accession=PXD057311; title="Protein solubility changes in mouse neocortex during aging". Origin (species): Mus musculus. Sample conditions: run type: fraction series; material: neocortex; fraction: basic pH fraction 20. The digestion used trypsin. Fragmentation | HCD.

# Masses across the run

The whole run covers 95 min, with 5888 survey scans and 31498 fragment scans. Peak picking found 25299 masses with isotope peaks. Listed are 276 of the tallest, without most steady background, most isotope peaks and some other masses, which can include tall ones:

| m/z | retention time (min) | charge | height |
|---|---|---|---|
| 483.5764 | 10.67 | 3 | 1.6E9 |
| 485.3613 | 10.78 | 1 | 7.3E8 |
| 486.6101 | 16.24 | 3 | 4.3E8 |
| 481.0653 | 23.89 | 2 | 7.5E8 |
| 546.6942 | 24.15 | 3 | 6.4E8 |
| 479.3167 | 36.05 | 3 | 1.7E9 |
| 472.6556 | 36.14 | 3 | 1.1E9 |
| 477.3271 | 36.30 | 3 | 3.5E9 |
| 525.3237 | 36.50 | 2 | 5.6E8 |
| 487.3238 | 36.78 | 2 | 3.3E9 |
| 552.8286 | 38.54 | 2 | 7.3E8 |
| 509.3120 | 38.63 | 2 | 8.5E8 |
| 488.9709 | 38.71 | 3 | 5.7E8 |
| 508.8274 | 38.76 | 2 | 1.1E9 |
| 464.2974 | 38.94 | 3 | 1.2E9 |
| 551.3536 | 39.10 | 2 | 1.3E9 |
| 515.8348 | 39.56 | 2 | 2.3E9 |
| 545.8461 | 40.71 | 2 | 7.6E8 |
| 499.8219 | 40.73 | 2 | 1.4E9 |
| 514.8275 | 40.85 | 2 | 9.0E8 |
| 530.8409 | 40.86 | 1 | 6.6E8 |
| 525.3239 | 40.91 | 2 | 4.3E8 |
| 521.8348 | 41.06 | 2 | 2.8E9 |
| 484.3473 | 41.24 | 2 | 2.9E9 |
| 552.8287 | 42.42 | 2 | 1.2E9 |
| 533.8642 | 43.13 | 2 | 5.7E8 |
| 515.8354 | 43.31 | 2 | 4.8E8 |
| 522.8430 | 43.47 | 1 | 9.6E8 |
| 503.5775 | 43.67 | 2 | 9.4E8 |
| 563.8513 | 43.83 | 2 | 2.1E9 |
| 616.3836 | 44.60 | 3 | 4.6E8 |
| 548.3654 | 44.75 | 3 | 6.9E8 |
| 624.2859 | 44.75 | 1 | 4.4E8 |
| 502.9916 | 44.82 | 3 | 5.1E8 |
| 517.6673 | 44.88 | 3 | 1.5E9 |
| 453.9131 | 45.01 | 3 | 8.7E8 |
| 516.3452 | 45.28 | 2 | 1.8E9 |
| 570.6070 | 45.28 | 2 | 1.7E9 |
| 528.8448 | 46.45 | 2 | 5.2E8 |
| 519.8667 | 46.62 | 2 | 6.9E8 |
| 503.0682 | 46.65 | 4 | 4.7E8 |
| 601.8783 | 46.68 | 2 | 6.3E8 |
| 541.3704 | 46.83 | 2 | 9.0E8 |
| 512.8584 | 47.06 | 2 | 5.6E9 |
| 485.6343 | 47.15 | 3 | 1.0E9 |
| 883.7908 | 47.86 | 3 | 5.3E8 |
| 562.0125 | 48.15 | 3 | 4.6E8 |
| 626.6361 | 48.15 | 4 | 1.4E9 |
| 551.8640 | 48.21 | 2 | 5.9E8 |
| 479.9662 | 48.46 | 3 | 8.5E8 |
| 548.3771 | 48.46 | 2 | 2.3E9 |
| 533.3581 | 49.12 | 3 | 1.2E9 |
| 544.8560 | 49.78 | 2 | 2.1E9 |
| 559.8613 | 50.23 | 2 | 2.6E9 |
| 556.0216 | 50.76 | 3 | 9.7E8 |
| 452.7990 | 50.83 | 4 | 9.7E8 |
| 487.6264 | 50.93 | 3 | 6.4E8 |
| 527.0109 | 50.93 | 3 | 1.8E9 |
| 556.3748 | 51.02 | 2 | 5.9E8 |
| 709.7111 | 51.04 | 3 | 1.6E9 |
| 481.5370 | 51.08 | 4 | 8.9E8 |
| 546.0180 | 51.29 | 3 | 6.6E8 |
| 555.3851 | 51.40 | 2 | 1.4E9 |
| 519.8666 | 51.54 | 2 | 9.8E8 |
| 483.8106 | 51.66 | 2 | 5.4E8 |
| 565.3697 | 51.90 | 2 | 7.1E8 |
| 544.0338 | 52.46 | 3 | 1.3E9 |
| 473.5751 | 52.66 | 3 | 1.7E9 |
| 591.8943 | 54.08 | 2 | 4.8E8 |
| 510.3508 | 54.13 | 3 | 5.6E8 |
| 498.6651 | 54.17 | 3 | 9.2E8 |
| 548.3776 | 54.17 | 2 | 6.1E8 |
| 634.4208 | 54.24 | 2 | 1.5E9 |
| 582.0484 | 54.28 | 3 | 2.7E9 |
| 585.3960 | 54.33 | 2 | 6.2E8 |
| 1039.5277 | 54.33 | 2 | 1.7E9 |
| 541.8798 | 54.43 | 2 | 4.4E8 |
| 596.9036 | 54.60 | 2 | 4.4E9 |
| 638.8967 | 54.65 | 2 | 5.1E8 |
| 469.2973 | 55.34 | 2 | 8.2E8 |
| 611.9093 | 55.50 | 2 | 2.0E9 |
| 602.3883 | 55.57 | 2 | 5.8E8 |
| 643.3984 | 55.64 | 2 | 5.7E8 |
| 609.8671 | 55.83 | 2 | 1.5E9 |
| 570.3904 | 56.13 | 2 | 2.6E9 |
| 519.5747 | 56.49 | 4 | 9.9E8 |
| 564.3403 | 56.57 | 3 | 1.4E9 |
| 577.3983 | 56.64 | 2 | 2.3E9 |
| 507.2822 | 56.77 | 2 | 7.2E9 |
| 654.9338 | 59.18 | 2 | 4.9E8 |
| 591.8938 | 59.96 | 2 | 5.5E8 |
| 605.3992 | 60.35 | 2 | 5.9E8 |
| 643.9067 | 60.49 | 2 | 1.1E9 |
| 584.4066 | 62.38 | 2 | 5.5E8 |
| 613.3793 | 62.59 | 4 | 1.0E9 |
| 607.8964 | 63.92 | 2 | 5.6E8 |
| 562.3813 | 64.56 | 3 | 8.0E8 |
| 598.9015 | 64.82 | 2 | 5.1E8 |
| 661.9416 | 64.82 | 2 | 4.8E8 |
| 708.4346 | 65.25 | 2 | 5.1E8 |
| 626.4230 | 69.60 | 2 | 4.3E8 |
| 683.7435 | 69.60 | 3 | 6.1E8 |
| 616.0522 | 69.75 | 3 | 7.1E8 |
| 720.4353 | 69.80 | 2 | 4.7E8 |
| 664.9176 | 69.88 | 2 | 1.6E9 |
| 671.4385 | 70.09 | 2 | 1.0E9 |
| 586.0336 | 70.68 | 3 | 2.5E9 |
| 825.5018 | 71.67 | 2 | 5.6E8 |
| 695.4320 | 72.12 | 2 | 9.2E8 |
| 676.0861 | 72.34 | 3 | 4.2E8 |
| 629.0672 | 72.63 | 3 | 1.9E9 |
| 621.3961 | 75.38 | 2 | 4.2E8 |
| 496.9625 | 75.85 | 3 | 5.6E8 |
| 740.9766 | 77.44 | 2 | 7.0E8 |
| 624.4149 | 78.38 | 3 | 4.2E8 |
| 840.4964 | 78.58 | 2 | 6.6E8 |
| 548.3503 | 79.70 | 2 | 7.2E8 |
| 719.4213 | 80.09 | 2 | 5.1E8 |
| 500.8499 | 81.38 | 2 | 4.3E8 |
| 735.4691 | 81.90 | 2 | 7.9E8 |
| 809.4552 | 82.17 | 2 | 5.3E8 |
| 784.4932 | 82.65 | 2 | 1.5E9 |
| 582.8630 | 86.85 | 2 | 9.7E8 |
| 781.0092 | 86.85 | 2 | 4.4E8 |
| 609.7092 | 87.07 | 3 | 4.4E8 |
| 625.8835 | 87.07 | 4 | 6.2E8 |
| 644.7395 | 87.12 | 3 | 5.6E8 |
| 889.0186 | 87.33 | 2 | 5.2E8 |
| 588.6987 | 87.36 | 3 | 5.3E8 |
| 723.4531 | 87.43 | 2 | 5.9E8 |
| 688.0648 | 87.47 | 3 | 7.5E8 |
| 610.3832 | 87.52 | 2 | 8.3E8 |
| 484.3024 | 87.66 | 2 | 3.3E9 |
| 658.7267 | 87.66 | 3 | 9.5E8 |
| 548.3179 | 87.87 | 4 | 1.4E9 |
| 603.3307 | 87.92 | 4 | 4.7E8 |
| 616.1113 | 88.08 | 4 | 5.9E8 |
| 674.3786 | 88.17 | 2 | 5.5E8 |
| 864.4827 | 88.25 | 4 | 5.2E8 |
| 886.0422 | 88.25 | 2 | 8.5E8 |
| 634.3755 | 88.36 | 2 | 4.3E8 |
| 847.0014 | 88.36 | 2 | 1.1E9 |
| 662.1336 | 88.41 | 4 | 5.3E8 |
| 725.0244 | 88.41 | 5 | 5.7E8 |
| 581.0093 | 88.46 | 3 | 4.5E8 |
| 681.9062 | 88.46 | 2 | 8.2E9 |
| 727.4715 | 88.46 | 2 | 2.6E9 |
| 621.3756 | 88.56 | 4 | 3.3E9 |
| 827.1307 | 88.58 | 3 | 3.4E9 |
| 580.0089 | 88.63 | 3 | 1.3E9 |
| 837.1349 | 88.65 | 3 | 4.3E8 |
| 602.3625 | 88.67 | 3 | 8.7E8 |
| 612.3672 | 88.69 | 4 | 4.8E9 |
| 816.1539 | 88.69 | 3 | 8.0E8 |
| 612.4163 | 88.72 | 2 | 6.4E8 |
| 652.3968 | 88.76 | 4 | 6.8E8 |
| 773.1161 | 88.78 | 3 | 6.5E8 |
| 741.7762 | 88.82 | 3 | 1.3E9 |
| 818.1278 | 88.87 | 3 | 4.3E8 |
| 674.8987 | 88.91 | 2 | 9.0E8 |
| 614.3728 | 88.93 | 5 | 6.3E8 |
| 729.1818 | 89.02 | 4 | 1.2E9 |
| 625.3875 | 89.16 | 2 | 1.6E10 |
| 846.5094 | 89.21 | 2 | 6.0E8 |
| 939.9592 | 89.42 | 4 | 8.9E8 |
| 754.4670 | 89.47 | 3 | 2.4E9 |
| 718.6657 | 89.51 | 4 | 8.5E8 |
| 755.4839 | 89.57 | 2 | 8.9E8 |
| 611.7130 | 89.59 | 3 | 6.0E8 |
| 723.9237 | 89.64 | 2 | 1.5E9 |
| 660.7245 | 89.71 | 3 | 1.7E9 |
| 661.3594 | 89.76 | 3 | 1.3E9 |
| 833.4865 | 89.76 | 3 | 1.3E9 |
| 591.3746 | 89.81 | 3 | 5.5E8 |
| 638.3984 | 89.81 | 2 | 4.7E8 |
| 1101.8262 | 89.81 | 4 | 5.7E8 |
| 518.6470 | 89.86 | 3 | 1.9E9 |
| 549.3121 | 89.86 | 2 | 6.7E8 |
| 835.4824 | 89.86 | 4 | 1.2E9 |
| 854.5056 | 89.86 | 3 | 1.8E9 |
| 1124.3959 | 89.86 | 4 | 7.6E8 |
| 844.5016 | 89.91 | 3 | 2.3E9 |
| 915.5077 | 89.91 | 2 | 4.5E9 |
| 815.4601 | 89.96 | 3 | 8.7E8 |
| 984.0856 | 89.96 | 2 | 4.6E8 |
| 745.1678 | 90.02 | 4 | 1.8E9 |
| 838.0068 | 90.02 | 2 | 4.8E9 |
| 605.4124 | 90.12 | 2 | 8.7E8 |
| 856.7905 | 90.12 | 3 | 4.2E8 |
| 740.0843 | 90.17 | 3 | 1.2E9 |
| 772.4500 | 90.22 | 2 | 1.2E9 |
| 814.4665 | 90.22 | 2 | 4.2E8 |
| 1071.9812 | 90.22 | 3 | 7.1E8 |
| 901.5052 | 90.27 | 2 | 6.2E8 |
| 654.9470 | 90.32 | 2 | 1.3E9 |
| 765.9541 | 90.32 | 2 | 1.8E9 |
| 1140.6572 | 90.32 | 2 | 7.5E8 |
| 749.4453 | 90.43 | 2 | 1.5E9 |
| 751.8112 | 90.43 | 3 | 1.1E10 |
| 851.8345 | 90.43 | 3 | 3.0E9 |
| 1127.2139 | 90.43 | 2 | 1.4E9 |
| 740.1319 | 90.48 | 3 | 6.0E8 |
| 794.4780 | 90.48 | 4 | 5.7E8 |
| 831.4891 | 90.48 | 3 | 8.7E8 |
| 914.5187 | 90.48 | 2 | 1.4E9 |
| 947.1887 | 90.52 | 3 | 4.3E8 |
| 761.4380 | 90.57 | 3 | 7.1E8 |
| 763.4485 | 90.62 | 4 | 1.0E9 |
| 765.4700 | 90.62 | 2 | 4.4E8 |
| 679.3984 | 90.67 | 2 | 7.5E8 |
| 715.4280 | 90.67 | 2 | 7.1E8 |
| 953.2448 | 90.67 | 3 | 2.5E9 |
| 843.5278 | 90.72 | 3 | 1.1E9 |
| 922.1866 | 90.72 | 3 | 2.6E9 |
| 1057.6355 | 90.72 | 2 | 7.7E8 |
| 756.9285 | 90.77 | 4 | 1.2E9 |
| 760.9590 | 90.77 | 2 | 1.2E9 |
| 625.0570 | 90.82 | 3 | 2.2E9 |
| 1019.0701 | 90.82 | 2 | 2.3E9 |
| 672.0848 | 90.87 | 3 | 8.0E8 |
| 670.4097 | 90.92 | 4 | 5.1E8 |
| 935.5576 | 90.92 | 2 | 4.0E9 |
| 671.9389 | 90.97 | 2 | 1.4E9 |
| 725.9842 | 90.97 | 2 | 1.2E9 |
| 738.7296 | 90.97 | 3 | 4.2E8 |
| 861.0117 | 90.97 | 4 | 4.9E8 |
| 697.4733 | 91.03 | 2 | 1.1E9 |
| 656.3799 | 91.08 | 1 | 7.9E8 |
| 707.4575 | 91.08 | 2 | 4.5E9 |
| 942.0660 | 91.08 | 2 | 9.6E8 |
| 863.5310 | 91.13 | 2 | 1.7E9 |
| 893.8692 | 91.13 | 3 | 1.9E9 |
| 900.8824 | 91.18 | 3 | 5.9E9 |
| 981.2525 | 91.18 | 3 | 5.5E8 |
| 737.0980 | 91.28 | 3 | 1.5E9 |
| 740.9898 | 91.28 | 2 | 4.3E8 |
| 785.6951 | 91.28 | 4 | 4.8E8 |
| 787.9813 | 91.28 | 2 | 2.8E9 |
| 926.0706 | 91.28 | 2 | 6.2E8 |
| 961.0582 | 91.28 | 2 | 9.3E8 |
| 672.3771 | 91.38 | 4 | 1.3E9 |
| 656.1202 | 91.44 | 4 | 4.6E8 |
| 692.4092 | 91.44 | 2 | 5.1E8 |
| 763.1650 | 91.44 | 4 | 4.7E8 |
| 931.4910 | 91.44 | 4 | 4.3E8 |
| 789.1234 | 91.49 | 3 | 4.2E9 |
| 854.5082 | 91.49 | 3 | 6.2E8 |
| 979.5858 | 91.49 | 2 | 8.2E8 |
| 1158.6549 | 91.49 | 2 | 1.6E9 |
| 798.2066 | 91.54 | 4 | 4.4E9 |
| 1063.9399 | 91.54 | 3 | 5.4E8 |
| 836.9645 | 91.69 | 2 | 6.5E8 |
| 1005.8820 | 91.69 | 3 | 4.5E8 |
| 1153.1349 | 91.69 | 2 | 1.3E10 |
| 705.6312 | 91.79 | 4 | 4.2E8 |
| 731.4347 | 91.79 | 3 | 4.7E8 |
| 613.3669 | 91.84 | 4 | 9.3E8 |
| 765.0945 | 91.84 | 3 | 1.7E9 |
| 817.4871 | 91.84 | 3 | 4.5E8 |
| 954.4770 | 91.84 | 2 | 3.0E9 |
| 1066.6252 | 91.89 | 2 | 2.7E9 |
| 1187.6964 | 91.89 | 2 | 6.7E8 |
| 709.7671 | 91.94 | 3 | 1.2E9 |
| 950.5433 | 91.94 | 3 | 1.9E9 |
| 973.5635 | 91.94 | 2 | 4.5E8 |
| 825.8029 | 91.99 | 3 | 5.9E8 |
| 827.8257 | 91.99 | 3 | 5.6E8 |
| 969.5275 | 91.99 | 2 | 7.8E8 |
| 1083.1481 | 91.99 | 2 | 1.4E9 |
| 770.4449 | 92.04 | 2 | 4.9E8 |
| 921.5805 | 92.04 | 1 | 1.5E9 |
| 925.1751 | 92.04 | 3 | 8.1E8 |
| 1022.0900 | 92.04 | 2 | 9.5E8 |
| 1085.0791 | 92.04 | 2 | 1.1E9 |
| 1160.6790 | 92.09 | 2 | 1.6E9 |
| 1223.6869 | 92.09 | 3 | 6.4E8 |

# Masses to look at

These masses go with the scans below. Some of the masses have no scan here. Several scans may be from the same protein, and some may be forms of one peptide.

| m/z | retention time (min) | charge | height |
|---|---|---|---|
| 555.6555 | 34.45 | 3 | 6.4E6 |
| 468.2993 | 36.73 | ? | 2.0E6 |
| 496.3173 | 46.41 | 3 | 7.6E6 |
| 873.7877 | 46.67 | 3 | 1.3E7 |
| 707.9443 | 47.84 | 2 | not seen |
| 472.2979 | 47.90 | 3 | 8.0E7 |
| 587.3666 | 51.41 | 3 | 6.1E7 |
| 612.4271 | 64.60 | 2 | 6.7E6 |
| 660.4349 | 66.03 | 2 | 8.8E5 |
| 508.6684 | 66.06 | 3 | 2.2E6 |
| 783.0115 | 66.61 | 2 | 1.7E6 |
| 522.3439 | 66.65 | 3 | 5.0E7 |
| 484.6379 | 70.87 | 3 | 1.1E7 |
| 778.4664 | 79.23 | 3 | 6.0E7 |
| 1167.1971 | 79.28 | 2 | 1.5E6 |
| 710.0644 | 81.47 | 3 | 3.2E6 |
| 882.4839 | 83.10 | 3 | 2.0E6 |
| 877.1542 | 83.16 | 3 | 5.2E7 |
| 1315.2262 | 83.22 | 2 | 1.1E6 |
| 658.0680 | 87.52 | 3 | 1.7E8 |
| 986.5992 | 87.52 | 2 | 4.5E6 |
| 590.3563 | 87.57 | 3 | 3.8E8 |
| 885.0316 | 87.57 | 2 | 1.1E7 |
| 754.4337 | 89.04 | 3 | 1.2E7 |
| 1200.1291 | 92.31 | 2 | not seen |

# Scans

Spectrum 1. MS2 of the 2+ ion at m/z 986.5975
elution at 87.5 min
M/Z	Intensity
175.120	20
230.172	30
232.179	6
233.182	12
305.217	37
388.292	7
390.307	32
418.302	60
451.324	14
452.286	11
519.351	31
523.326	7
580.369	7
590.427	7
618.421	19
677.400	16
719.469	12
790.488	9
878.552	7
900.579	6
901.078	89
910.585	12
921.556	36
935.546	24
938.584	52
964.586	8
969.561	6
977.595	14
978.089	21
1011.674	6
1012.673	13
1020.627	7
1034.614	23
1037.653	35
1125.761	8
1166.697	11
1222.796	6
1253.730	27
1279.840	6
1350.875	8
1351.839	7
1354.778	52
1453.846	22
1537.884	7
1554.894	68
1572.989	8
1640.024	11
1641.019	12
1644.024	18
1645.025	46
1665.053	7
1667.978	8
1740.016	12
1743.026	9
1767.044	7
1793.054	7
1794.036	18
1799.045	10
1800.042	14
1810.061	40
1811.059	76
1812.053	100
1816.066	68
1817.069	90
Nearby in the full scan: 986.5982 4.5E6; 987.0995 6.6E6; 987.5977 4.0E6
Assignment: [TMTpro]-ITVTSEVPFSK[TMTpro]R
Conf.: high, 99%
Ion assignments: {"y1 +R": 175.12, "y5": 938.58, "y6 +V": 1037.65, "y7 +E": 1166.70, "y8 +S": 1253.73, "y9 +T": 1354.78, "y10 +V": 1453.85, "y11 +T": 1554.89, "b1 +[TMTpro]-I": 418.30, "b2 +T": 519.35, "b3 +V": 618.42, "b4 +T": 719.47, "b6 +SE": 935.55, "b7 +V": 1034.61, "y5-NH3": 921.56, "y6-NH3": 1020.63, "a1": 390.31, "a3": 590.43, "prec-H2O^2+": 977.60, "prec-NH3^2+": 978.09, "whole tag": 305.22}

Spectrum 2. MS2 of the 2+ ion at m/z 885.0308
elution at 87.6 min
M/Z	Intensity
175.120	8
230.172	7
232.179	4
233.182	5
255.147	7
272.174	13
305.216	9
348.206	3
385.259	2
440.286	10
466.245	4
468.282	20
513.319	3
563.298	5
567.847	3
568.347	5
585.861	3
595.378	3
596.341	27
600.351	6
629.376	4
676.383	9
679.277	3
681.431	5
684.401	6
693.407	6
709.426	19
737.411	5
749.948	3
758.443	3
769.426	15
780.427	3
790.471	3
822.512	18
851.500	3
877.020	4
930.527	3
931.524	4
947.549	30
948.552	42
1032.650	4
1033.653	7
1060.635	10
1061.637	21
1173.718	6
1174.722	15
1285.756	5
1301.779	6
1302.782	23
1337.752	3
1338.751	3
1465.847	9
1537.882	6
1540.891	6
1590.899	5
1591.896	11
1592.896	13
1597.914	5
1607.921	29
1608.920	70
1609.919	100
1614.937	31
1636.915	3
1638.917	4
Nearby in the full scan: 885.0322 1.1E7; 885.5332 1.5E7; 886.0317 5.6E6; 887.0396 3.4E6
Assignment: [TMTpro]-YQILPLHSQIPR
Conf.: high, 99%
Ion assignments: {"y1 +R": 175.12, "y2 +P": 272.17, "y3 +I": 385.26, "y4 +Q": 513.32, "y5 +S": 600.35, "y6 +H": 737.41, "y8 +PL": 947.55, "y9 +L": 1060.64, "y10 +I": 1173.72, "y11 +Q": 1301.78, "b1 +[TMTpro]-Y": 468.28, "b2 +Q": 596.34, "b3 +I": 709.43, "b4 +L": 822.51, "b6 +PL": 1032.65, "y2-NH3": 255.15, "y8-NH3": 930.53, "a1": 440.29, "a2": 568.35, "a3": 681.43, "internal PLH": 348.21, "internal LHSQ": 466.25, "internal PLHSQ": 563.30, "internal PLHSQI": 676.38, "whole tag": 305.22}

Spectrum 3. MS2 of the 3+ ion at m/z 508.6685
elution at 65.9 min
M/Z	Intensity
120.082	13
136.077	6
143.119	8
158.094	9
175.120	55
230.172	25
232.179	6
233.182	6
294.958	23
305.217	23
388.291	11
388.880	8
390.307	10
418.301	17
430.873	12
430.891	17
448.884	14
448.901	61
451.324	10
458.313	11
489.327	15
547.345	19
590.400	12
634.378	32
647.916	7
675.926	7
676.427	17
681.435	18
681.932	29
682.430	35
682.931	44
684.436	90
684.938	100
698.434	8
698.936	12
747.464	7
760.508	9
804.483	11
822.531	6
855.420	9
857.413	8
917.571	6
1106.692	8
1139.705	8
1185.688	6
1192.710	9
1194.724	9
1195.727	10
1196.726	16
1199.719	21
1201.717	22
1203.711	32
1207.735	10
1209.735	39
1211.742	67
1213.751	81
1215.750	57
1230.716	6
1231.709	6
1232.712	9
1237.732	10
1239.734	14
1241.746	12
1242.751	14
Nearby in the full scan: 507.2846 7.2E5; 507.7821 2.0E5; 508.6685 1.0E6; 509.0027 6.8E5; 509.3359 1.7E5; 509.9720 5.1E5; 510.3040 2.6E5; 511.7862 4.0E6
Assignment: [TMTpro]-IESIGLK[TMTpro]R
Conf.: high, 99%
Ion assignments: {"y1 +R": 175.12, "y6^2+": 489.33, "y7 +E": 1106.69, "b1 +[TMTpro]-I": 418.30, "b2 +E": 547.35, "b3 +S": 634.38, "b4 +I": 747.46, "b5 +G": 804.48, "b6 +L": 917.57, "y1-NH3": 158.09, "y2-NH3": 590.40, "y4-NH3": 760.51, "a1": 390.31, "whole tag": 305.22}

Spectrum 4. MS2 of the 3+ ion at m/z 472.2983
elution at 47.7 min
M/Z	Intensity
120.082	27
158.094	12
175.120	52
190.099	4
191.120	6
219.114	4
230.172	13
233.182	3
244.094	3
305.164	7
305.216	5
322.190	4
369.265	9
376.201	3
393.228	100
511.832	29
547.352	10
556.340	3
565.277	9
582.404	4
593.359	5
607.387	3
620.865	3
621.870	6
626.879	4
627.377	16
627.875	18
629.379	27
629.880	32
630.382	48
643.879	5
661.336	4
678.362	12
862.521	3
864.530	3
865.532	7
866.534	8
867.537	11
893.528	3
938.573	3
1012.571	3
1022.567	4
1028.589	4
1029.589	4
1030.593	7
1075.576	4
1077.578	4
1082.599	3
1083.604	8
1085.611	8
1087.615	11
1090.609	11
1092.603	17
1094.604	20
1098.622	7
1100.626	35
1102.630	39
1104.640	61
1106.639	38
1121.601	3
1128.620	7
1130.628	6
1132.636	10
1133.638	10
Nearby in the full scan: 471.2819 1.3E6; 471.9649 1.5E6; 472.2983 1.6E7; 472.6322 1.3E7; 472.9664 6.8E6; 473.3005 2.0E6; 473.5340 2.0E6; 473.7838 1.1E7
Assignment: [TMTpro]-K[TMTpro]IGDAFR
Conf.: high, 98%
Ion assignments: {"y1 +R": 175.12, "y2 +F": 322.19, "y3 +A": 393.23, "y5 +GD": 565.28, "y6 +I": 678.36, "b1^2+ +[TMTpro]-K[TMTpro]": 369.27, "b4^2+ +IGD": 511.83, "b5^2+ +A": 547.35, "y1-NH3": 158.09, "y2-NH3": 305.16, "y3-NH3": 376.20, "y6-NH3": 661.34, "internal GDA": 244.09, "imm(F)": 120.08, "whole tag": 305.22}

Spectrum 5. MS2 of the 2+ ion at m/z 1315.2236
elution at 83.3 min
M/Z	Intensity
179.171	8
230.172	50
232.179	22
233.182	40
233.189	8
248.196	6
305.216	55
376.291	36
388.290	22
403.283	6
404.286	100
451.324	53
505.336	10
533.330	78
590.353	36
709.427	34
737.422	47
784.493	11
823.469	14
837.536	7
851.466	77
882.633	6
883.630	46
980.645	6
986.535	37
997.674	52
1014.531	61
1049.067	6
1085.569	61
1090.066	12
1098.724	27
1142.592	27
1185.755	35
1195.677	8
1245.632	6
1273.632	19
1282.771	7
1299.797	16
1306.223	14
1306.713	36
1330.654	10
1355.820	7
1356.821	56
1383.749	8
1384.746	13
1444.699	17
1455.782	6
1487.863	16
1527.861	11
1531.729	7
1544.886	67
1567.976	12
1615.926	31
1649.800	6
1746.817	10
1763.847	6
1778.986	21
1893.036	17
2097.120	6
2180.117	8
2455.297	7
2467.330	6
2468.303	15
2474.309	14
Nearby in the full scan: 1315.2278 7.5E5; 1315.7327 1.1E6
Assignment: [TMTpro]-VEGFNYAGMGNSTNK[TMTpro]K[TMTpro]
Conf.: high, 99%
Ion assignments: {"y1 +K[TMTpro]": 451.32, "y2 +K[TMTpro]": 883.63, "y3 +N": 997.67, "y4 +T": 1098.72, "y5 +S": 1185.76, "y6 +N": 1299.80, "y7 +G": 1356.82, "y8 +M": 1487.86, "y9 +G": 1544.89, "y10 +A": 1615.93, "y11 +Y": 1778.99, "y12 +N": 1893.04, "y14 +GF": 2097.12, "y14^2+": 1049.07, "b1 +[TMTpro]-V": 404.29, "b2 +E": 533.33, "b3 +G": 590.35, "b4 +F": 737.42, "b5 +N": 851.47, "b6 +Y": 1014.53, "b7 +A": 1085.57, "b8 +G": 1142.59, "b9 +M": 1273.63, "b10 +G": 1330.65, "b11 +N": 1444.70, "b12 +S": 1531.73, "b14 +TN": 1746.82, "b15^2+ +K[TMTpro]": 1090.07, "y3-NH3": 980.65, "y6-NH3": 1282.77, "y9-NH3": 1527.86, "a1": 376.29, "a2": 505.34, "a4": 709.43, "a5": 823.47, "a6": 986.54, "a9": 1245.63, "prec-H2O^2+": 1306.22, "prec-NH3^2+": 1306.71, "whole tag": 305.22}

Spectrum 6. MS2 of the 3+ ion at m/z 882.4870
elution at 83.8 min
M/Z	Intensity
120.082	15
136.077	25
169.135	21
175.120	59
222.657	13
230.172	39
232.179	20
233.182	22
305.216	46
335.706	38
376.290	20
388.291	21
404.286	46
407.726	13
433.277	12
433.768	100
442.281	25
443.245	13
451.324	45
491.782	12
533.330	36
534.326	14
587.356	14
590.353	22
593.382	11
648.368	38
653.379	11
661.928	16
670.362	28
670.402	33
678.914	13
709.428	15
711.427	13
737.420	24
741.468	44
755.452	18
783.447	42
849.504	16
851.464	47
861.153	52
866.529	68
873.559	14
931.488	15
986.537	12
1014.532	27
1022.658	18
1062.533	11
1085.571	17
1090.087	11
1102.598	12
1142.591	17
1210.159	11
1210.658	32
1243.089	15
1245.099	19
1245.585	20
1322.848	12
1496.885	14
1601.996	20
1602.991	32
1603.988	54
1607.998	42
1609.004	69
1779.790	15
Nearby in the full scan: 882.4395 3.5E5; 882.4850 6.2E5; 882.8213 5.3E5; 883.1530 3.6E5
Relative to scan 5, this peptide measures about 16.01 Da heavier. Shared peaks include scan 5's b2, b3, b4, b5, b6, b7, b8 and y1.
Assignment: [TMTpro]-VEGFNYAGM[Oxidation]GNSTNK[TMTpro]K[TMTpro]
Conf.: high, 99%
Ion assignments: {"y1 +K[TMTpro]": 451.32, "y5^2+": 593.38, "y7^2+ +GN": 678.91, "b1 +[TMTpro]-V": 404.29, "b2 +E": 533.33, "b3 +G": 590.35, "b4 +F": 737.42, "b5 +N": 851.46, "b6 +Y": 1014.53, "b7 +A": 1085.57, "b8 +G": 1142.59, "y7-NH3^2+": 670.40, "y9-CH4SO": 1496.89, "a1": 376.29, "a4": 709.43, "a6": 986.54, "prec-CH4SO^3+": 861.15, "imm(F)": 120.08, "imm(Y)": 136.08, "whole tag": 305.22}

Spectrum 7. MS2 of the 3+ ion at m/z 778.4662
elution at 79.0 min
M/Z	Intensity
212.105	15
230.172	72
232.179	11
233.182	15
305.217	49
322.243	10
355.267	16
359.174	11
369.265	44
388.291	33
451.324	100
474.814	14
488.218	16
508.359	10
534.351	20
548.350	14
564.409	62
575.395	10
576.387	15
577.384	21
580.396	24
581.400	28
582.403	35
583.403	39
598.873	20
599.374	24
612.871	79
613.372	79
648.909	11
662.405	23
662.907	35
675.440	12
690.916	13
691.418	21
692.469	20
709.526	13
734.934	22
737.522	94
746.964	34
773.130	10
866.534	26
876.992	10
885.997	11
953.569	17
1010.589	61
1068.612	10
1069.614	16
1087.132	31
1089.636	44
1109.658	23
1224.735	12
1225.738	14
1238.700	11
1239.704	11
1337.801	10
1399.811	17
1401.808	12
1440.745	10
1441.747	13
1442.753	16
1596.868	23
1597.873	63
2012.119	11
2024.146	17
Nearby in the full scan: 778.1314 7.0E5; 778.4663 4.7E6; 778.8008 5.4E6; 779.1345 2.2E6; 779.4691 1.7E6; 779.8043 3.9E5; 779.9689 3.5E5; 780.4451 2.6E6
Assignment: [TMTpro]-K[TMTpro]PNFEVGSSSQLK[TMTpro]
Conf.: high, 99%
Ion assignments: {"y1 +K[TMTpro]": 451.32, "y2 +L": 564.41, "y3 +Q": 692.47, "y5 +SS": 866.53, "y6 +S": 953.57, "y7 +G": 1010.59, "y8 +V": 1109.66, "y9 +E": 1238.70, "y12 +PNF": 1596.87, "b1 +[TMTpro]-K[TMTpro]": 737.52, "b1^2+": 369.27, "b3^2+ +PN": 474.81, "b4^2+ +F": 548.35, "b5 +E": 1224.74, "b5^2+": 612.87, "b6^2+ +V": 662.41, "b7^2+ +G": 690.92, "y3-NH3": 675.44, "a1": 709.53, "internal PNF": 359.17, "internal PNFE": 488.22, "whole tag": 305.22, "b5^2+ 13C": 613.37, "b6^2+ 13C": 662.91, "b7^2+ 13C": 691.42, "b5 13C": 1225.74, "y9 13C": 1239.70}

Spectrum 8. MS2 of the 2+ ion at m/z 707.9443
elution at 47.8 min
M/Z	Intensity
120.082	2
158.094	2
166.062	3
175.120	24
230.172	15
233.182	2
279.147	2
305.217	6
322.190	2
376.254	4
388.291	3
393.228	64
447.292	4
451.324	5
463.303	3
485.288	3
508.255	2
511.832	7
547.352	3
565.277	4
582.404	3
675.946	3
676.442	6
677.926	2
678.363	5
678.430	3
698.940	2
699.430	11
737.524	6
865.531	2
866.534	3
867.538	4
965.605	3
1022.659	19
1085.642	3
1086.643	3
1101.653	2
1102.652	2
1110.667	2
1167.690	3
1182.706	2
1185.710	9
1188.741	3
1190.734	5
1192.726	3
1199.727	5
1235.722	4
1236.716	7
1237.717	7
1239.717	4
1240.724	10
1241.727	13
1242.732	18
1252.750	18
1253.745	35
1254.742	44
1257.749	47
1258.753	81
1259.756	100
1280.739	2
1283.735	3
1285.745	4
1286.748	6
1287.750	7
Same neutral mass as scan 4, at another charge and at about the same time. Recurring here: scan 4's b4^2+, b5^2+, y1, y2, y3, y5 and y6.
Assignment: [TMTpro]-K[TMTpro]IGDAFR
Conf.: high, 99%
Ion assignments: {"y1 +R": 175.12, "y2 +F": 322.19, "y3 +A": 393.23, "y4 +D": 508.26, "y5 +G": 565.28, "y6 +I": 678.36, "b1 +[TMTpro]-K[TMTpro]": 737.52, "b4 +IGD": 1022.66, "b4^2+": 511.83, "b5^2+ +A": 547.35, "y1-NH3": 158.09, "prec-H2O^2+": 698.94, "prec-NH3^2+": 699.43, "imm(F)": 120.08, "whole tag": 305.22}

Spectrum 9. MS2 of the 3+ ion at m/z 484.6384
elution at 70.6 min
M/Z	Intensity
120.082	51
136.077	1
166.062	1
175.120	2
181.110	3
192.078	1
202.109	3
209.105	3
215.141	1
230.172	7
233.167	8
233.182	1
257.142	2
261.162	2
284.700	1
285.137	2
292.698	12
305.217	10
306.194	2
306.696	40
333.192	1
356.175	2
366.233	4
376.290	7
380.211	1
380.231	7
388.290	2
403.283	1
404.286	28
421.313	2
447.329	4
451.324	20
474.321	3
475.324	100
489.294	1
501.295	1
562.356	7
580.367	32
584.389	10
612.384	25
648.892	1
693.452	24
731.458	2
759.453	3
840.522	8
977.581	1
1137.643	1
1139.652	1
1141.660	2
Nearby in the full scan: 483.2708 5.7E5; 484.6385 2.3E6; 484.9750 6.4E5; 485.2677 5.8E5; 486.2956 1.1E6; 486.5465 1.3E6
Assignment: [TMTpro]-VAHFLEK[TMTpro]
Conf.: high, 99%
Ion assignments: {"y1 +K[TMTpro]": 451.32, "y2 +E": 580.37, "y3 +L": 693.45, "y4 +F": 840.52, "y5 +H": 977.58, "y5^2+": 489.29, "b1 +[TMTpro]-V": 404.29, "b2 +A": 475.32, "b3 +H": 612.38, "b3^2+": 306.70, "b4 +F": 759.45, "b4^2+": 380.23, "b6^2+ +LE": 501.30, "y2-H2O": 562.36, "a1": 376.29, "a2": 447.33, "a3": 584.39, "a4": 731.46, "internal AH-CO": 181.11, "internal AH": 209.11, "internal FL-CO": 233.17, "internal HF-CO": 257.14, "internal FL": 261.16, "internal HF": 285.14, "internal AHF": 356.18, "imm(F)": 120.08, "whole tag": 305.22}

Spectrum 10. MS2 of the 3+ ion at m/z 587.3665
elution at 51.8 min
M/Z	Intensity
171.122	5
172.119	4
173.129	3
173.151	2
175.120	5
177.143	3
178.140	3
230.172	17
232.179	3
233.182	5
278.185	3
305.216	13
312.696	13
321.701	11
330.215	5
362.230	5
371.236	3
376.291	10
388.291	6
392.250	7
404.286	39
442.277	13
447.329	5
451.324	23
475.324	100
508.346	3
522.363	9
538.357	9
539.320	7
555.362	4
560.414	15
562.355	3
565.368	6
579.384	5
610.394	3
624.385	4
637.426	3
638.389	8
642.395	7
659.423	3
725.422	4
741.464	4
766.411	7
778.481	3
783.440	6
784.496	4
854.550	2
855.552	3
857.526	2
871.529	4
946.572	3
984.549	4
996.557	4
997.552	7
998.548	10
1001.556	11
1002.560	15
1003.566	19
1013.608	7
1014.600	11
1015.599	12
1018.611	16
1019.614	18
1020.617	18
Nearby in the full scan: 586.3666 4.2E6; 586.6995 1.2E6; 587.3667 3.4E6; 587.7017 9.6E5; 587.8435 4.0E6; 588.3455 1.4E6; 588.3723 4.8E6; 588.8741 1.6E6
Assignment: [TMTpro]-HLSVLQAQQK[TMTpro]
Conf.: high, 99%
Ion assignments: {"y1 +K[TMTpro]": 451.32, "y2 +Q": 579.38, "y4 +AQ": 778.48, "b1 +[TMTpro]-H": 442.28, "b2 +L": 555.36, "b2^2+": 278.19, "b3 +S": 642.40, "b3^2+": 321.70, "b4 +V": 741.46, "b4^2+": 371.24, "b5 +L": 854.55, "y2-NH3": 562.36, "b3-H2O": 624.39, "b3-H2O^2+": 312.70, "b4-H2O^2+": 362.23, "whole tag": 305.22}

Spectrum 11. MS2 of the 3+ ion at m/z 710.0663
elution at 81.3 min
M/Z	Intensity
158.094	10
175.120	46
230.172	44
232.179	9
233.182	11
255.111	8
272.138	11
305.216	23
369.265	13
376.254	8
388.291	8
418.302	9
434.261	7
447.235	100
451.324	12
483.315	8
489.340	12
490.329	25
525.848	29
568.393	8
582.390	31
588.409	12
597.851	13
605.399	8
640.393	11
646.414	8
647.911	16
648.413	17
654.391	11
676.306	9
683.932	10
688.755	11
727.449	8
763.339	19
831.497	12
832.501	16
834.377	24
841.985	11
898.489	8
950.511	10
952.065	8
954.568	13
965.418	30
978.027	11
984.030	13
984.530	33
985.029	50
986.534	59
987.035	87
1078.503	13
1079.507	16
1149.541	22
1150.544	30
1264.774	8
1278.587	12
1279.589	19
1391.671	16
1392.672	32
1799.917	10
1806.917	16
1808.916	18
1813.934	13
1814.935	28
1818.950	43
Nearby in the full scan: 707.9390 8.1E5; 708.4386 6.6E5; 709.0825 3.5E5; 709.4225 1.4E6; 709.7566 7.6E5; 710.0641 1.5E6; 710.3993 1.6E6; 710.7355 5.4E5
Assignment: [TMTpro]-K[TMTpro]LEALMASNDSANR
Conf.: high, 99%
Ion assignments: {"y1 +R": 175.12, "y4 +SAN": 447.24, "y6 +ND": 676.31, "y7 +S": 763.34, "y8 +A": 834.38, "y9 +M": 965.42, "y10 +L": 1078.50, "y11 +A": 1149.54, "y12 +E": 1278.59, "y13 +L": 1391.67, "b1^2+ +[TMTpro]-K[TMTpro]": 369.27, "b3^2+ +LE": 490.33, "b4^2+ +A": 525.85, "b5^2+ +L": 582.39, "b6^2+ +M": 647.91, "y1-NH3": 158.09, "y2-NH3": 272.14, "whole tag": 305.22, "b6^2+ 13C": 648.41, "y10 13C": 1079.51, "y11 13C": 1150.54}

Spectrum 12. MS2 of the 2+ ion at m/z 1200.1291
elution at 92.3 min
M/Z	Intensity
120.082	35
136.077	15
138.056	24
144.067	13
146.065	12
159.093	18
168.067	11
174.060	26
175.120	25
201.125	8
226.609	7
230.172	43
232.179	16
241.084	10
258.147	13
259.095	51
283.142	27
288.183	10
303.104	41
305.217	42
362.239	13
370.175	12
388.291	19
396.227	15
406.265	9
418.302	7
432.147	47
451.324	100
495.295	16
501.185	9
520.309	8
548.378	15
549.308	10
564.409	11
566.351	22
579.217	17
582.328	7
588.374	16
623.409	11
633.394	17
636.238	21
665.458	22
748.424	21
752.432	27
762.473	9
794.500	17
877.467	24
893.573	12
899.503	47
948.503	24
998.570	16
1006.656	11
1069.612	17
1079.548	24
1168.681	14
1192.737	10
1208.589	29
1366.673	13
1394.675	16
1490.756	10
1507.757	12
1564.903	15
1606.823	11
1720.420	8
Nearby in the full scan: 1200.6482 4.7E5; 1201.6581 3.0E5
Assignment: [Acetyl]-MEEFGISPGQLVAVFWDK[TMTpro]
Conf.: high, 99%
Ion assignments: {"y1 +K[TMTpro]": 451.32, "y2 +D": 566.35, "y3 +W": 752.43, "y4 +F": 899.50, "y5 +V": 998.57, "y6 +A": 1069.61, "y7 +V": 1168.68, "b1 +[Acetyl]-M": 174.06, "b2 +E": 303.10, "b3 +E": 432.15, "b4 +F": 579.22, "b5 +G": 636.24, "a1": 146.07, "internal GIS": 258.15, "internal PGQ": 283.14, "internal SPGQ": 370.18, "internal PGQL": 396.23, "internal PGQLV": 495.30, "imm(F)": 120.08, "imm(W)": 159.09, "whole tag": 305.22}
Likely co-fragmented peptide: [TMTpro]-GTGLDEAMEWLVETLK[TMTpro] (2+, m/z 1200.67): b3 520.31, y2 564.41, b4 633.39, y3 665.46, b5 748.42, y4 794.50, b6 877.47, y5 893.57, b7 948.50, y6 1006.66, b8 1079.55, y7 1192.74, b9 1208.59, b10 1394.68, b11 1507.76, b12 1606.82

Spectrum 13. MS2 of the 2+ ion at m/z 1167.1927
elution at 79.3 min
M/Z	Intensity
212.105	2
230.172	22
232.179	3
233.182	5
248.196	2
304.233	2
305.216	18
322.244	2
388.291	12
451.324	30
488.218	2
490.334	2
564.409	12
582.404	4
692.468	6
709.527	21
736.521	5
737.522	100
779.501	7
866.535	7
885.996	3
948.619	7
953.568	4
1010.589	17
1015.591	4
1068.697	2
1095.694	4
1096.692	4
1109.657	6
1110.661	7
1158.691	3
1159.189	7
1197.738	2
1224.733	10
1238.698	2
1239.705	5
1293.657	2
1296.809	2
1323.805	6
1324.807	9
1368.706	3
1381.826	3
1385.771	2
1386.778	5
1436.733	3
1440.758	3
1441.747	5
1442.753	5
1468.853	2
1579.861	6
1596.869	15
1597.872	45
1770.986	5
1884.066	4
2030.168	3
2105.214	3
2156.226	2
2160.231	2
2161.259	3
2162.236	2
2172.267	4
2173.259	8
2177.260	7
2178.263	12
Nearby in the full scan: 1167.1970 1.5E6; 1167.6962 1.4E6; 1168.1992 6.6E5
Same neutral mass as scan 7, at another charge and at about the same time. Shared peaks include scan 7's y2, y3, y5, y6, y7, y8, y9 and y12.
Assignment: [TMTpro]-K[TMTpro]PNFEVGSSSQLK[TMTpro]
Conf.: high, 99%
Ion assignments: {"y1 +K[TMTpro]": 451.32, "y2 +L": 564.41, "y3 +Q": 692.47, "y4 +S": 779.50, "y5 +S": 866.54, "y6 +S": 953.57, "y7 +G": 1010.59, "y8 +V": 1109.66, "y9 +E": 1238.70, "y10 +F": 1385.77, "y12 +PN": 1596.87, "b1 +[TMTpro]-K[TMTpro]": 737.52, "b3 +PN": 948.62, "b4 +F": 1095.69, "b5 +E": 1224.73, "b6 +V": 1323.81, "a1": 709.53, "prec-NH3^2+": 1158.69, "internal PN": 212.11, "internal PNFE": 488.22, "whole tag": 305.22, "b4 13C": 1096.69, "y8 13C": 1110.66, "prec-NH3^2+ 13C": 1159.19, "b6 13C": 1324.81}

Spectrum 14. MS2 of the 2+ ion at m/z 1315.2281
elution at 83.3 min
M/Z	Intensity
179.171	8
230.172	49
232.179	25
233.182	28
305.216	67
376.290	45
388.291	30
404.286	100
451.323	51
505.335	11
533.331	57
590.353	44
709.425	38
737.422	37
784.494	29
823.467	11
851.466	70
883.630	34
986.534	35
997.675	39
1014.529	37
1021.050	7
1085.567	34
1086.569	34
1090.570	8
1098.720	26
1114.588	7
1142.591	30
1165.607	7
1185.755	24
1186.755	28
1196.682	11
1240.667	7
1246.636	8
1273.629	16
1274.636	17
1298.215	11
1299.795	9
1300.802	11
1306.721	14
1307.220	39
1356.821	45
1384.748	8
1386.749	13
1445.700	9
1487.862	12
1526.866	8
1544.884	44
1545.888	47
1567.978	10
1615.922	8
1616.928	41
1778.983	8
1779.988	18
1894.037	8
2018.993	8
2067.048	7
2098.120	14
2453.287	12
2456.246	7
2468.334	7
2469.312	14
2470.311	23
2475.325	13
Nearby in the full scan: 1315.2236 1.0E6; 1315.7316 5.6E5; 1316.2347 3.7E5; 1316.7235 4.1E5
The same precursor as scan 5 and at about the same time. Shared peaks include scan 5's y4, y5, y6, y7, y8, y9, y10 and y11.
Assignment: [TMTpro]-VEGFNYAGMGNSTNK[TMTpro]K[TMTpro]
Conf.: high, 99%
Ion assignments: {"y1 +K[TMTpro]": 451.32, "y2 +K[TMTpro]": 883.63, "y3 +N": 997.68, "y4 +T": 1098.72, "y5 +S": 1185.76, "y6 +N": 1299.80, "y7 +G": 1356.82, "y8 +M": 1487.86, "y9 +G": 1544.88, "y10 +A": 1615.92, "y11 +Y": 1778.98, "b1 +[TMTpro]-V": 404.29, "b2 +E": 533.33, "b3 +G": 590.35, "b4 +F": 737.42, "b5 +N": 851.47, "b6 +Y": 1014.53, "b7 +A": 1085.57, "b8 +G": 1142.59, "b9 +M": 1273.63, "y9-H2O": 1526.87, "a1": 376.29, "a2": 505.34, "a4": 709.43, "a5": 823.47, "a6": 986.53, "a8": 1114.59, "prec-NH3^2+": 1306.72, "whole tag": 305.22, "b7 13C": 1086.57, "y5 13C": 1186.76, "b9 13C": 1274.64, "y6 13C": 1300.80, "prec-NH3^2+ 13C": 1307.22, "y9 13C": 1545.89}

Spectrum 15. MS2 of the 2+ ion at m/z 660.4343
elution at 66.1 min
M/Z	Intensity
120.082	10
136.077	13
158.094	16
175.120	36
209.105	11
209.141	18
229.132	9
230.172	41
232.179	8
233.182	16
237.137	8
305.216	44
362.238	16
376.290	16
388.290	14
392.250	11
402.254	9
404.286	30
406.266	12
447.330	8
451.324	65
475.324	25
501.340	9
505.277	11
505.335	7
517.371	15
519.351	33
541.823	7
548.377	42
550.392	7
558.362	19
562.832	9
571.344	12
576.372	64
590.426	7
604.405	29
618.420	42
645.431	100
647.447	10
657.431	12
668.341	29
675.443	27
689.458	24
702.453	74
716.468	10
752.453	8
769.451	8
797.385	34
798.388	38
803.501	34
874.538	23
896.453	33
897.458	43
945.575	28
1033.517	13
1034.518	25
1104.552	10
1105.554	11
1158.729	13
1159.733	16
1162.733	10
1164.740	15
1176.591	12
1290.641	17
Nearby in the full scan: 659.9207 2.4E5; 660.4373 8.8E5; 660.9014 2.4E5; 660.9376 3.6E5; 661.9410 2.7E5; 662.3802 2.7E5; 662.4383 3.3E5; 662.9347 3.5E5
Assignment: [TMTpro]-VLSAPPK[TMTpro]
Conf.: high, 99%
Ion assignments: {"y1 +K[TMTpro]": 451.32, "y2 +P": 548.38, "y3 +P": 645.43, "y4 +A": 716.47, "y5 +S": 803.50, "y5^2+": 402.25, "b1 +[TMTpro]-V": 404.29, "b2 +L": 517.37, "b3 +S": 604.41, "b4 +A": 675.44, "b4-H2O": 657.43, "a1": 376.29, "a4": 647.45, "whole tag": 305.22}
Likely co-fragmented peptide: [TMTpro]-GITINAAHVEYSTAAR (3+, m/z 660.03): y1 175.12, b2 475.32, y5 505.28, b3 576.37, y6 668.34, b4 689.46, y7 797.39, b6 874.54, y8 896.45, b7 945.58, y9 1033.52, y10 1104.55

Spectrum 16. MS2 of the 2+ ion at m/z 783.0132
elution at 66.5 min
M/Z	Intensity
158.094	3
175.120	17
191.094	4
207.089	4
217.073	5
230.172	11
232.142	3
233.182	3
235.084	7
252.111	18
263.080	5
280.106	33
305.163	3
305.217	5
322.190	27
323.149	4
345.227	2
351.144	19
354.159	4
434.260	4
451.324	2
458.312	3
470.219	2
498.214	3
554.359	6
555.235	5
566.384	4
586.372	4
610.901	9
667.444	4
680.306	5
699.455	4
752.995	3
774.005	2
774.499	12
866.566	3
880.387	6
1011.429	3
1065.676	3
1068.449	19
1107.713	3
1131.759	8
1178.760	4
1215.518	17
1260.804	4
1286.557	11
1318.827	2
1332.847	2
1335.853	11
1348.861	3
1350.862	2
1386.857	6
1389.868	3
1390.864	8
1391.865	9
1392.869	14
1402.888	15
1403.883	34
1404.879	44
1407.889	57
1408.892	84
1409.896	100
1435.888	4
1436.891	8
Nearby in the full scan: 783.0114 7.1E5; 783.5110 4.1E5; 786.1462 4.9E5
Assignment: [TMTpro]-EK[TMTpro]IQLLGR
Conf.: fairly high, 90%
Ion assignments: {"y1 +R": 175.12, "y2 +G": 232.14, "y3 +L": 345.23, "y4 +L": 458.31, "y5 +Q": 586.37, "y6 +I": 699.46, "y7 +K[TMTpro]": 1131.76, "y7^2+": 566.38, "b1 +[TMTpro]-E": 434.26, "b2 +K[TMTpro]": 866.57, "b4 +IQ": 1107.71, "b4^2+": 554.36, "b5^2+ +L": 610.90, "b6^2+ +L": 667.44, "y1-NH3": 158.09, "prec-H2O^2+": 774.01, "prec-NH3^2+": 774.50, "whole tag": 305.22}

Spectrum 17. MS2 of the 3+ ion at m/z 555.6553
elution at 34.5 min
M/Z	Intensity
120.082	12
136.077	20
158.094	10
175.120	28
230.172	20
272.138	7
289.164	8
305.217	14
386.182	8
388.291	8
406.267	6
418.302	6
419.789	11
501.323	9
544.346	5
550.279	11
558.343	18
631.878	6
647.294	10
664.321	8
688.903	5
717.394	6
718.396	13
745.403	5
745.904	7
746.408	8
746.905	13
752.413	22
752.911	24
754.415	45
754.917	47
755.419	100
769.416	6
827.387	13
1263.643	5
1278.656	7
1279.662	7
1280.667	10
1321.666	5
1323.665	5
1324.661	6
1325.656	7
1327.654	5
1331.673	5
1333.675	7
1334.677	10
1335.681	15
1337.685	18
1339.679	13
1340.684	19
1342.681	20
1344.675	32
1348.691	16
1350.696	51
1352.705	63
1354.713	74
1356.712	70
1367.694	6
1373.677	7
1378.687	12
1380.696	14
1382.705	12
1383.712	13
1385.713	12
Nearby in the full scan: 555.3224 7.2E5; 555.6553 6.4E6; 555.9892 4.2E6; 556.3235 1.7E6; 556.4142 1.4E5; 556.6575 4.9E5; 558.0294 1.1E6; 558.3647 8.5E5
Assignment: [TMTpro]-TK[TMTpro]YNFNNR
Conf.: high, 99%
Ion assignments: {"y1 +R": 175.12, "y2 +N": 289.16, "y4 +FN": 550.28, "y5 +N": 664.32, "y6 +Y": 827.39, "b1 +[TMTpro]-T": 406.27, "b2^2+ +K[TMTpro]": 419.79, "b3^2+ +Y": 501.32, "b4^2+ +N": 558.34, "b5^2+ +F": 631.88, "b6^2+ +N": 688.90, "y1-NH3": 158.09, "y2-NH3": 272.14, "y3-NH3": 386.18, "y5-NH3": 647.29, "imm(F)": 120.08, "imm(Y)": 136.08, "whole tag": 305.22}

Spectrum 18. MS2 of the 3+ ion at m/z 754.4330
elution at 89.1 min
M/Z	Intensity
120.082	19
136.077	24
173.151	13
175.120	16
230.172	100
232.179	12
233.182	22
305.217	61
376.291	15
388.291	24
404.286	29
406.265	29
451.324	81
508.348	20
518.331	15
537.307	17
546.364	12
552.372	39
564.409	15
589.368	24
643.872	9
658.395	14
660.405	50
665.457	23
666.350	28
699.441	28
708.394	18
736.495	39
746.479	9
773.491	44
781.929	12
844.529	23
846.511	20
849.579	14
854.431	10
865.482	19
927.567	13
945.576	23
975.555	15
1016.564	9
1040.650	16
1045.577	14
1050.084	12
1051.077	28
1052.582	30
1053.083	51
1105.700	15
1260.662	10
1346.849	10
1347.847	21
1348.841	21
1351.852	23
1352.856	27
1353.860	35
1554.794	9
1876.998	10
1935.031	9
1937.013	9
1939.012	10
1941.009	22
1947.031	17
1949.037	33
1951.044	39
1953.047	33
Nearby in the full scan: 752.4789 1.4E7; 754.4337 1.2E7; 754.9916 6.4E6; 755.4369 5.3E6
Assignment: [TMTpro]-TMESTK[TMTpro]EFFTK[TMTpro]
Conf.: high, 99%
Ion assignments: {"y1 +K[TMTpro]": 451.32, "y2 +T": 552.37, "y3 +F": 699.44, "y4 +F": 846.51, "y5 +E": 975.56, "b1 +[TMTpro]-T": 406.27, "b2 +M": 537.31, "b3 +E": 666.35, "b5 +ST": 854.43, "b6^2+ +K[TMTpro]": 643.87, "b7^2+ +E": 708.39, "b8^2+ +F": 781.93, "imm(F)": 120.08, "whole tag": 305.22}

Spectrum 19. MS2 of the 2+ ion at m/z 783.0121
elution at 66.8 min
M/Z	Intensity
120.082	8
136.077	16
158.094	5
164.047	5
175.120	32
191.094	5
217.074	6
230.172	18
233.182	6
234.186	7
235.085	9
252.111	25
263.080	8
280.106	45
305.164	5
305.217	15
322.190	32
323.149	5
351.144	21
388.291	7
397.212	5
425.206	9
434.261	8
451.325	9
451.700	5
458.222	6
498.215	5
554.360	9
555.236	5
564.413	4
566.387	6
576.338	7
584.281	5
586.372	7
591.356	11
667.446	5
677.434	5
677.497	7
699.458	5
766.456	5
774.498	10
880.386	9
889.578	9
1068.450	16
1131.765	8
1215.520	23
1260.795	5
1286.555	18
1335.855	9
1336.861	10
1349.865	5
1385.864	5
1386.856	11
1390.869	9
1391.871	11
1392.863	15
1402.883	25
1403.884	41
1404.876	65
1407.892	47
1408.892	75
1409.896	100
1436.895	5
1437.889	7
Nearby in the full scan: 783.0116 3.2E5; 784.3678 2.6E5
The same precursor as scan 16 and at about the same time. Shared peaks include that scan's b1, b4^2+, b6^2+, y1, y5, y6, y7 and y7^2+.
Assignment: [TMTpro]-EK[TMTpro]IQLLGR
Conf.: fairly high, 90%
Ion assignments: {"y1 +R": 175.12, "y5": 586.37, "y6 +I": 699.46, "y7 +K[TMTpro]": 1131.77, "y7^2+": 566.39, "b1 +[TMTpro]-E": 434.26, "b4^2+ +K[TMTpro]IQ": 554.36, "b6^2+ +LL": 667.45, "y1-NH3": 158.09, "prec-NH3^2+": 774.50, "whole tag": 305.22}

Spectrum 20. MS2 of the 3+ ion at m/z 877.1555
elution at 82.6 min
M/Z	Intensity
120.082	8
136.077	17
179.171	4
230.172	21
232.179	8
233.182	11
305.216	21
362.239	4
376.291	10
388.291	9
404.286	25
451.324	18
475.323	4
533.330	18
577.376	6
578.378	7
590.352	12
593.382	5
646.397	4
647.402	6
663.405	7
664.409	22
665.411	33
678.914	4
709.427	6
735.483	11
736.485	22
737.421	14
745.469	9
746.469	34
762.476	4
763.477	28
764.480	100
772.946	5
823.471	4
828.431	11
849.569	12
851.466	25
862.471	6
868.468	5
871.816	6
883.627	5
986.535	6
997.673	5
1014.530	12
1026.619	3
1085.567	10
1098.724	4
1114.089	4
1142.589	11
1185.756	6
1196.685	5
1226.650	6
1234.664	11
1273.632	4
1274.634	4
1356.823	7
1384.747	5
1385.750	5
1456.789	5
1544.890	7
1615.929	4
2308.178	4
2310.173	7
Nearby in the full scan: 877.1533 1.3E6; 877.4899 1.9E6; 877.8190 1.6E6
The same neutral mass as scan 14, at another charge. Recurring here: that scan's y1, y2, y3, y4, y5, y7, y9 and y10.
Assignment: [TMTpro]-VEGFNYAGMGNSTNK[TMTpro]K[TMTpro]
Conf.: high, 99%
Ion assignments: {"y1 +K[TMTpro]": 451.32, "y2 +K[TMTpro]": 883.63, "y3 +N": 997.67, "y4 +T": 1098.72, "y5 +S": 1185.76, "y5^2+": 593.38, "y7 +GN": 1356.82, "y7^2+": 678.91, "y9 +GM": 1544.89, "y9^2+": 772.95, "y10 +A": 1615.93, "b1 +[TMTpro]-V": 404.29, "b2 +E": 533.33, "b3 +G": 590.35, "b4 +F": 737.42, "b5 +N": 851.47, "b6 +Y": 1014.53, "b7 +A": 1085.57, "b8 +G": 1142.59, "b9 +M": 1273.63, "a1": 376.29, "a4": 709.43, "a5": 823.47, "a6": 986.54, "imm(F)": 120.08, "imm(Y)": 136.08, "whole tag": 305.22, "b9 13C": 1274.63}

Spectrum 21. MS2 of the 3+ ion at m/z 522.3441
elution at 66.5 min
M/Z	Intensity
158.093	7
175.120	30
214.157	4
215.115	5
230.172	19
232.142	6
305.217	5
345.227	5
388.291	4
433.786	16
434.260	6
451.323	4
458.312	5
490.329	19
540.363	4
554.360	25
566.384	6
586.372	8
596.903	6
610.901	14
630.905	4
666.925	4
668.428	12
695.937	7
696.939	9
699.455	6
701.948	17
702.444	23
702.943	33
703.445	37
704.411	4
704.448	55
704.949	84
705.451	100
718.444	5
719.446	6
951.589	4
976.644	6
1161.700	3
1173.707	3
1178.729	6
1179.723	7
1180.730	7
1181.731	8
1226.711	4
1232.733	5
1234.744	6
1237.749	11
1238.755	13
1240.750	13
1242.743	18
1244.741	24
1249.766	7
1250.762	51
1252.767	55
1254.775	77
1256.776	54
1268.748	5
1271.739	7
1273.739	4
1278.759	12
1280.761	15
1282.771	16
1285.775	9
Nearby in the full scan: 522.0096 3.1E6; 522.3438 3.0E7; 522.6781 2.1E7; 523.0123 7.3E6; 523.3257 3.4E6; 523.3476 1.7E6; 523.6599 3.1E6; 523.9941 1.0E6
The same neutral mass as scan 19, in a different charge state and at about the same time. Shared peaks include scan 19's b1, b4^2+, y1, y5, y6 and y7^2+.
Assignment: [TMTpro]-EK[TMTpro]IQLLGR
Conf.: high, 99%
Ion assignments: {"y1 +R": 175.12, "y2 +G": 232.14, "y3 +L": 345.23, "y4 +L": 458.31, "y5 +Q": 586.37, "y6 +I": 699.46, "y7^2+ +K[TMTpro]": 566.38, "b1 +[TMTpro]-E": 434.26, "b2^2+ +K[TMTpro]": 433.79, "b3^2+ +I": 490.33, "b4^2+ +Q": 554.36, "b5^2+ +L": 610.90, "y1-NH3": 158.09, "y2-NH3": 215.12, "whole tag": 305.22}

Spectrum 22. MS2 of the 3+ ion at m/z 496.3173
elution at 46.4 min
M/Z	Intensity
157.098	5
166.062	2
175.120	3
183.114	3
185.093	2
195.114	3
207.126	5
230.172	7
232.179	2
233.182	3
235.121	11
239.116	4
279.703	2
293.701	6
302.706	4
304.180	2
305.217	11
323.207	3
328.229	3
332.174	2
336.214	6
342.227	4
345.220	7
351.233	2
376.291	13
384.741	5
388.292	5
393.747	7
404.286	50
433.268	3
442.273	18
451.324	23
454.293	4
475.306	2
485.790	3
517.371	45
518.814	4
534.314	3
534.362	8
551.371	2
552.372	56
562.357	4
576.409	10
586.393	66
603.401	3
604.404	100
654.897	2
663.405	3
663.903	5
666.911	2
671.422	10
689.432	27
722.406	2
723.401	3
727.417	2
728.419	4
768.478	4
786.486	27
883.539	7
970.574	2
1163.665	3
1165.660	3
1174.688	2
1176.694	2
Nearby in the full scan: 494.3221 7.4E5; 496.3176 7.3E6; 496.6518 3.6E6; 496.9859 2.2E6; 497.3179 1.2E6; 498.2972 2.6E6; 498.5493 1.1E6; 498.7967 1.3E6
Assignment: [TMTpro]-VLSPPHTK[TMTpro]
Conf.: high, 99%
Ion assignments: {"y1 +K[TMTpro]": 451.32, "y2 +T": 552.37, "y3 +H": 689.43, "y3^2+": 345.22, "y4 +P": 786.49, "y4^2+": 393.75, "y5 +P": 883.54, "y5^2+": 442.27, "y6 +S": 970.57, "y6^2+": 485.79, "b1 +[TMTpro]-V": 404.29, "b2 +L": 517.37, "b3 +S": 604.40, "b7^2+": 518.81, "y2-H2O": 534.36, "y3-H2O": 671.42, "y3-H2O^2+": 336.21, "y4-H2O": 768.48, "y4-H2O^2+": 384.74, "y5-H2O^2+": 433.27, "b3-H2O": 586.39, "a1": 376.29, "a3": 576.41, "internal SP-CO": 157.10, "internal SP": 185.09, "internal PP": 195.11, "internal PH-CO": 207.13, "internal PH": 235.12, "internal HT": 239.12, "internal PPH": 332.17, "whole tag": 305.22}

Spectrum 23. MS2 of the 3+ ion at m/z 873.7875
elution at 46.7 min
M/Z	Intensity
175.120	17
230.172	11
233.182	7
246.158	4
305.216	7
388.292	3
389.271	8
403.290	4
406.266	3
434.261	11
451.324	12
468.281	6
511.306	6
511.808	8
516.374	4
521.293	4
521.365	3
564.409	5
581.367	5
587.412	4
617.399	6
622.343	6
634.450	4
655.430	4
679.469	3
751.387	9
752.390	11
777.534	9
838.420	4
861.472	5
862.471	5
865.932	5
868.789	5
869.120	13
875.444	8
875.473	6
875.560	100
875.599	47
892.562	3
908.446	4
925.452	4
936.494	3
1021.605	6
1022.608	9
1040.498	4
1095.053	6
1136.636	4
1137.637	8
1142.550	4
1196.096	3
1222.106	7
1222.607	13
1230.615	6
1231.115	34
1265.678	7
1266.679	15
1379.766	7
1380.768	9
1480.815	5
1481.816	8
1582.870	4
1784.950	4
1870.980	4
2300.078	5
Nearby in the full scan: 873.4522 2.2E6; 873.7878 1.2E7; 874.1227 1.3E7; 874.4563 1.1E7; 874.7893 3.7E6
Assignment: [TMTpro]-ESTESSNTTIEDEDVK[TMTpro]AR
Conf.: high, 99%
Ion assignments: {"y1 +R": 175.12, "y2 +A": 246.16, "y4 +VK[TMTpro]": 777.53, "y4^2+": 389.27, "y5 +D": 892.56, "y6 +E": 1021.61, "y6^2+": 511.31, "y7 +D": 1136.64, "y8 +E": 1265.68, "b1 +[TMTpro]-E": 434.26, "b2 +S": 521.29, "b3 +T": 622.34, "b4 +E": 751.39, "b5 +S": 838.42, "b6 +S": 925.45, "a1": 406.27, "whole tag": 305.22, "y6^2+ 13C": 511.81}

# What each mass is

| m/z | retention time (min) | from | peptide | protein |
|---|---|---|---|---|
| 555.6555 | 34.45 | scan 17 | [TMTpro]-TK[TMTpro]YNFNNR | Xpnpep1 |
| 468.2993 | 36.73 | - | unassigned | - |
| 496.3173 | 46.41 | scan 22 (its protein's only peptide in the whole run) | [TMTpro]-VLSPPHTK[TMTpro] | Ubap1 (rests on one peptide) |
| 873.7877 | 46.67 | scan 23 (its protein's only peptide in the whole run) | [TMTpro]-ESTESSNTTIEDEDVK[TMTpro]AR | Camk2d (rests on one peptide) |
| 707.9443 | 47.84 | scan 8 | [TMTpro]-K[TMTpro]IGDAFR | Aldh7a1 |
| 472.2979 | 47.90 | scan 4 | [TMTpro]-K[TMTpro]IGDAFR | Aldh7a1 |
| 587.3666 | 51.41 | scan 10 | [TMTpro]-HLSVLQAQQK[TMTpro] | Dst |
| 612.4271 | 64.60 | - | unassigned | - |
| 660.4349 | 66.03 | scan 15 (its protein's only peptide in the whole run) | [TMTpro]-VLSAPPK[TMTpro] | Rasal3 (rests on one peptide) |
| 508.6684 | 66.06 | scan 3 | [TMTpro]-IESIGLK[TMTpro]R | Praf2 |
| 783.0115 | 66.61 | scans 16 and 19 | [TMTpro]-EK[TMTpro]IQLLGR | Aldh7a1 |
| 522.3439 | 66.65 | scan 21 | [TMTpro]-EK[TMTpro]IQLLGR | Aldh7a1 |
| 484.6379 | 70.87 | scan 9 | [TMTpro]-VAHFLEK[TMTpro] | Copb2 |
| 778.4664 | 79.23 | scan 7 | [TMTpro]-K[TMTpro]PNFEVGSSSQLK[TMTpro] | Ciapin1 |
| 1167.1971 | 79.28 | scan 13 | [TMTpro]-K[TMTpro]PNFEVGSSSQLK[TMTpro] | Ciapin1 |
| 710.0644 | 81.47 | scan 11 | [TMTpro]-K[TMTpro]LEALMASNDSANR | Dst |
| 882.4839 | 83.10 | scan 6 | [TMTpro]-VEGFNYAGM[Oxidation]GNSTNK[TMTpro]K[TMTpro] | Dhx9 |
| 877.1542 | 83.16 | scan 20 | [TMTpro]-VEGFNYAGMGNSTNK[TMTpro]K[TMTpro] | Dhx9 |
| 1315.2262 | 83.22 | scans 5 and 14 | [TMTpro]-VEGFNYAGMGNSTNK[TMTpro]K[TMTpro] | Dhx9 |
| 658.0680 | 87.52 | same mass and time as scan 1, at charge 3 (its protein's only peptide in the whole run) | [TMTpro]-ITVTSEVPFSK[TMTpro]R | Rpl22 (rests on one peptide) |
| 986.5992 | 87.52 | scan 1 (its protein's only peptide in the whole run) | [TMTpro]-ITVTSEVPFSK[TMTpro]R | Rpl22 (rests on one peptide) |
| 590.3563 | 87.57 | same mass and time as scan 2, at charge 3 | [TMTpro]-YQILPLHSQIPR | Dhx9 |
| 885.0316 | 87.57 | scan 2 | [TMTpro]-YQILPLHSQIPR | Dhx9 |
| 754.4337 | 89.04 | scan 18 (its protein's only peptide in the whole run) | [TMTpro]-TMESTK[TMTpro]EFFTK[TMTpro] | Uap1 (rests on one peptide) |
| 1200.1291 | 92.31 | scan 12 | [Acetyl]-MEEFGISPGQLVAVFWDK[TMTpro] | Ciapin1 |

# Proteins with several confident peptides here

- Scans 2, 5, 6, 14 and 20: 2 peptides of ATP-dependent RNA helicase A (Dhx9, O70133). These scans cover residues 40-55 and 683-694 of its 1380 residues.
- Scans 4, 8, 16, 19 and 21: 2 peptides of Alpha-aminoadipic semialdehyde dehydrogenase (Aldh7a1, Q9DBF1). These scans cover residues 116-130 of its 539 residues.
- Scans 7, 12 and 13: 2 peptides of Anamorsin (Ciapin1, Q8WTY4). These scans cover residues 1-18 and 163-175 of its 309 residues.
- Scans 10 and 11: 2 peptides of Dystonin (Dst, Q91ZU6). These scans cover residues 5031-5040 and 5151-5164 of its 7393 residues.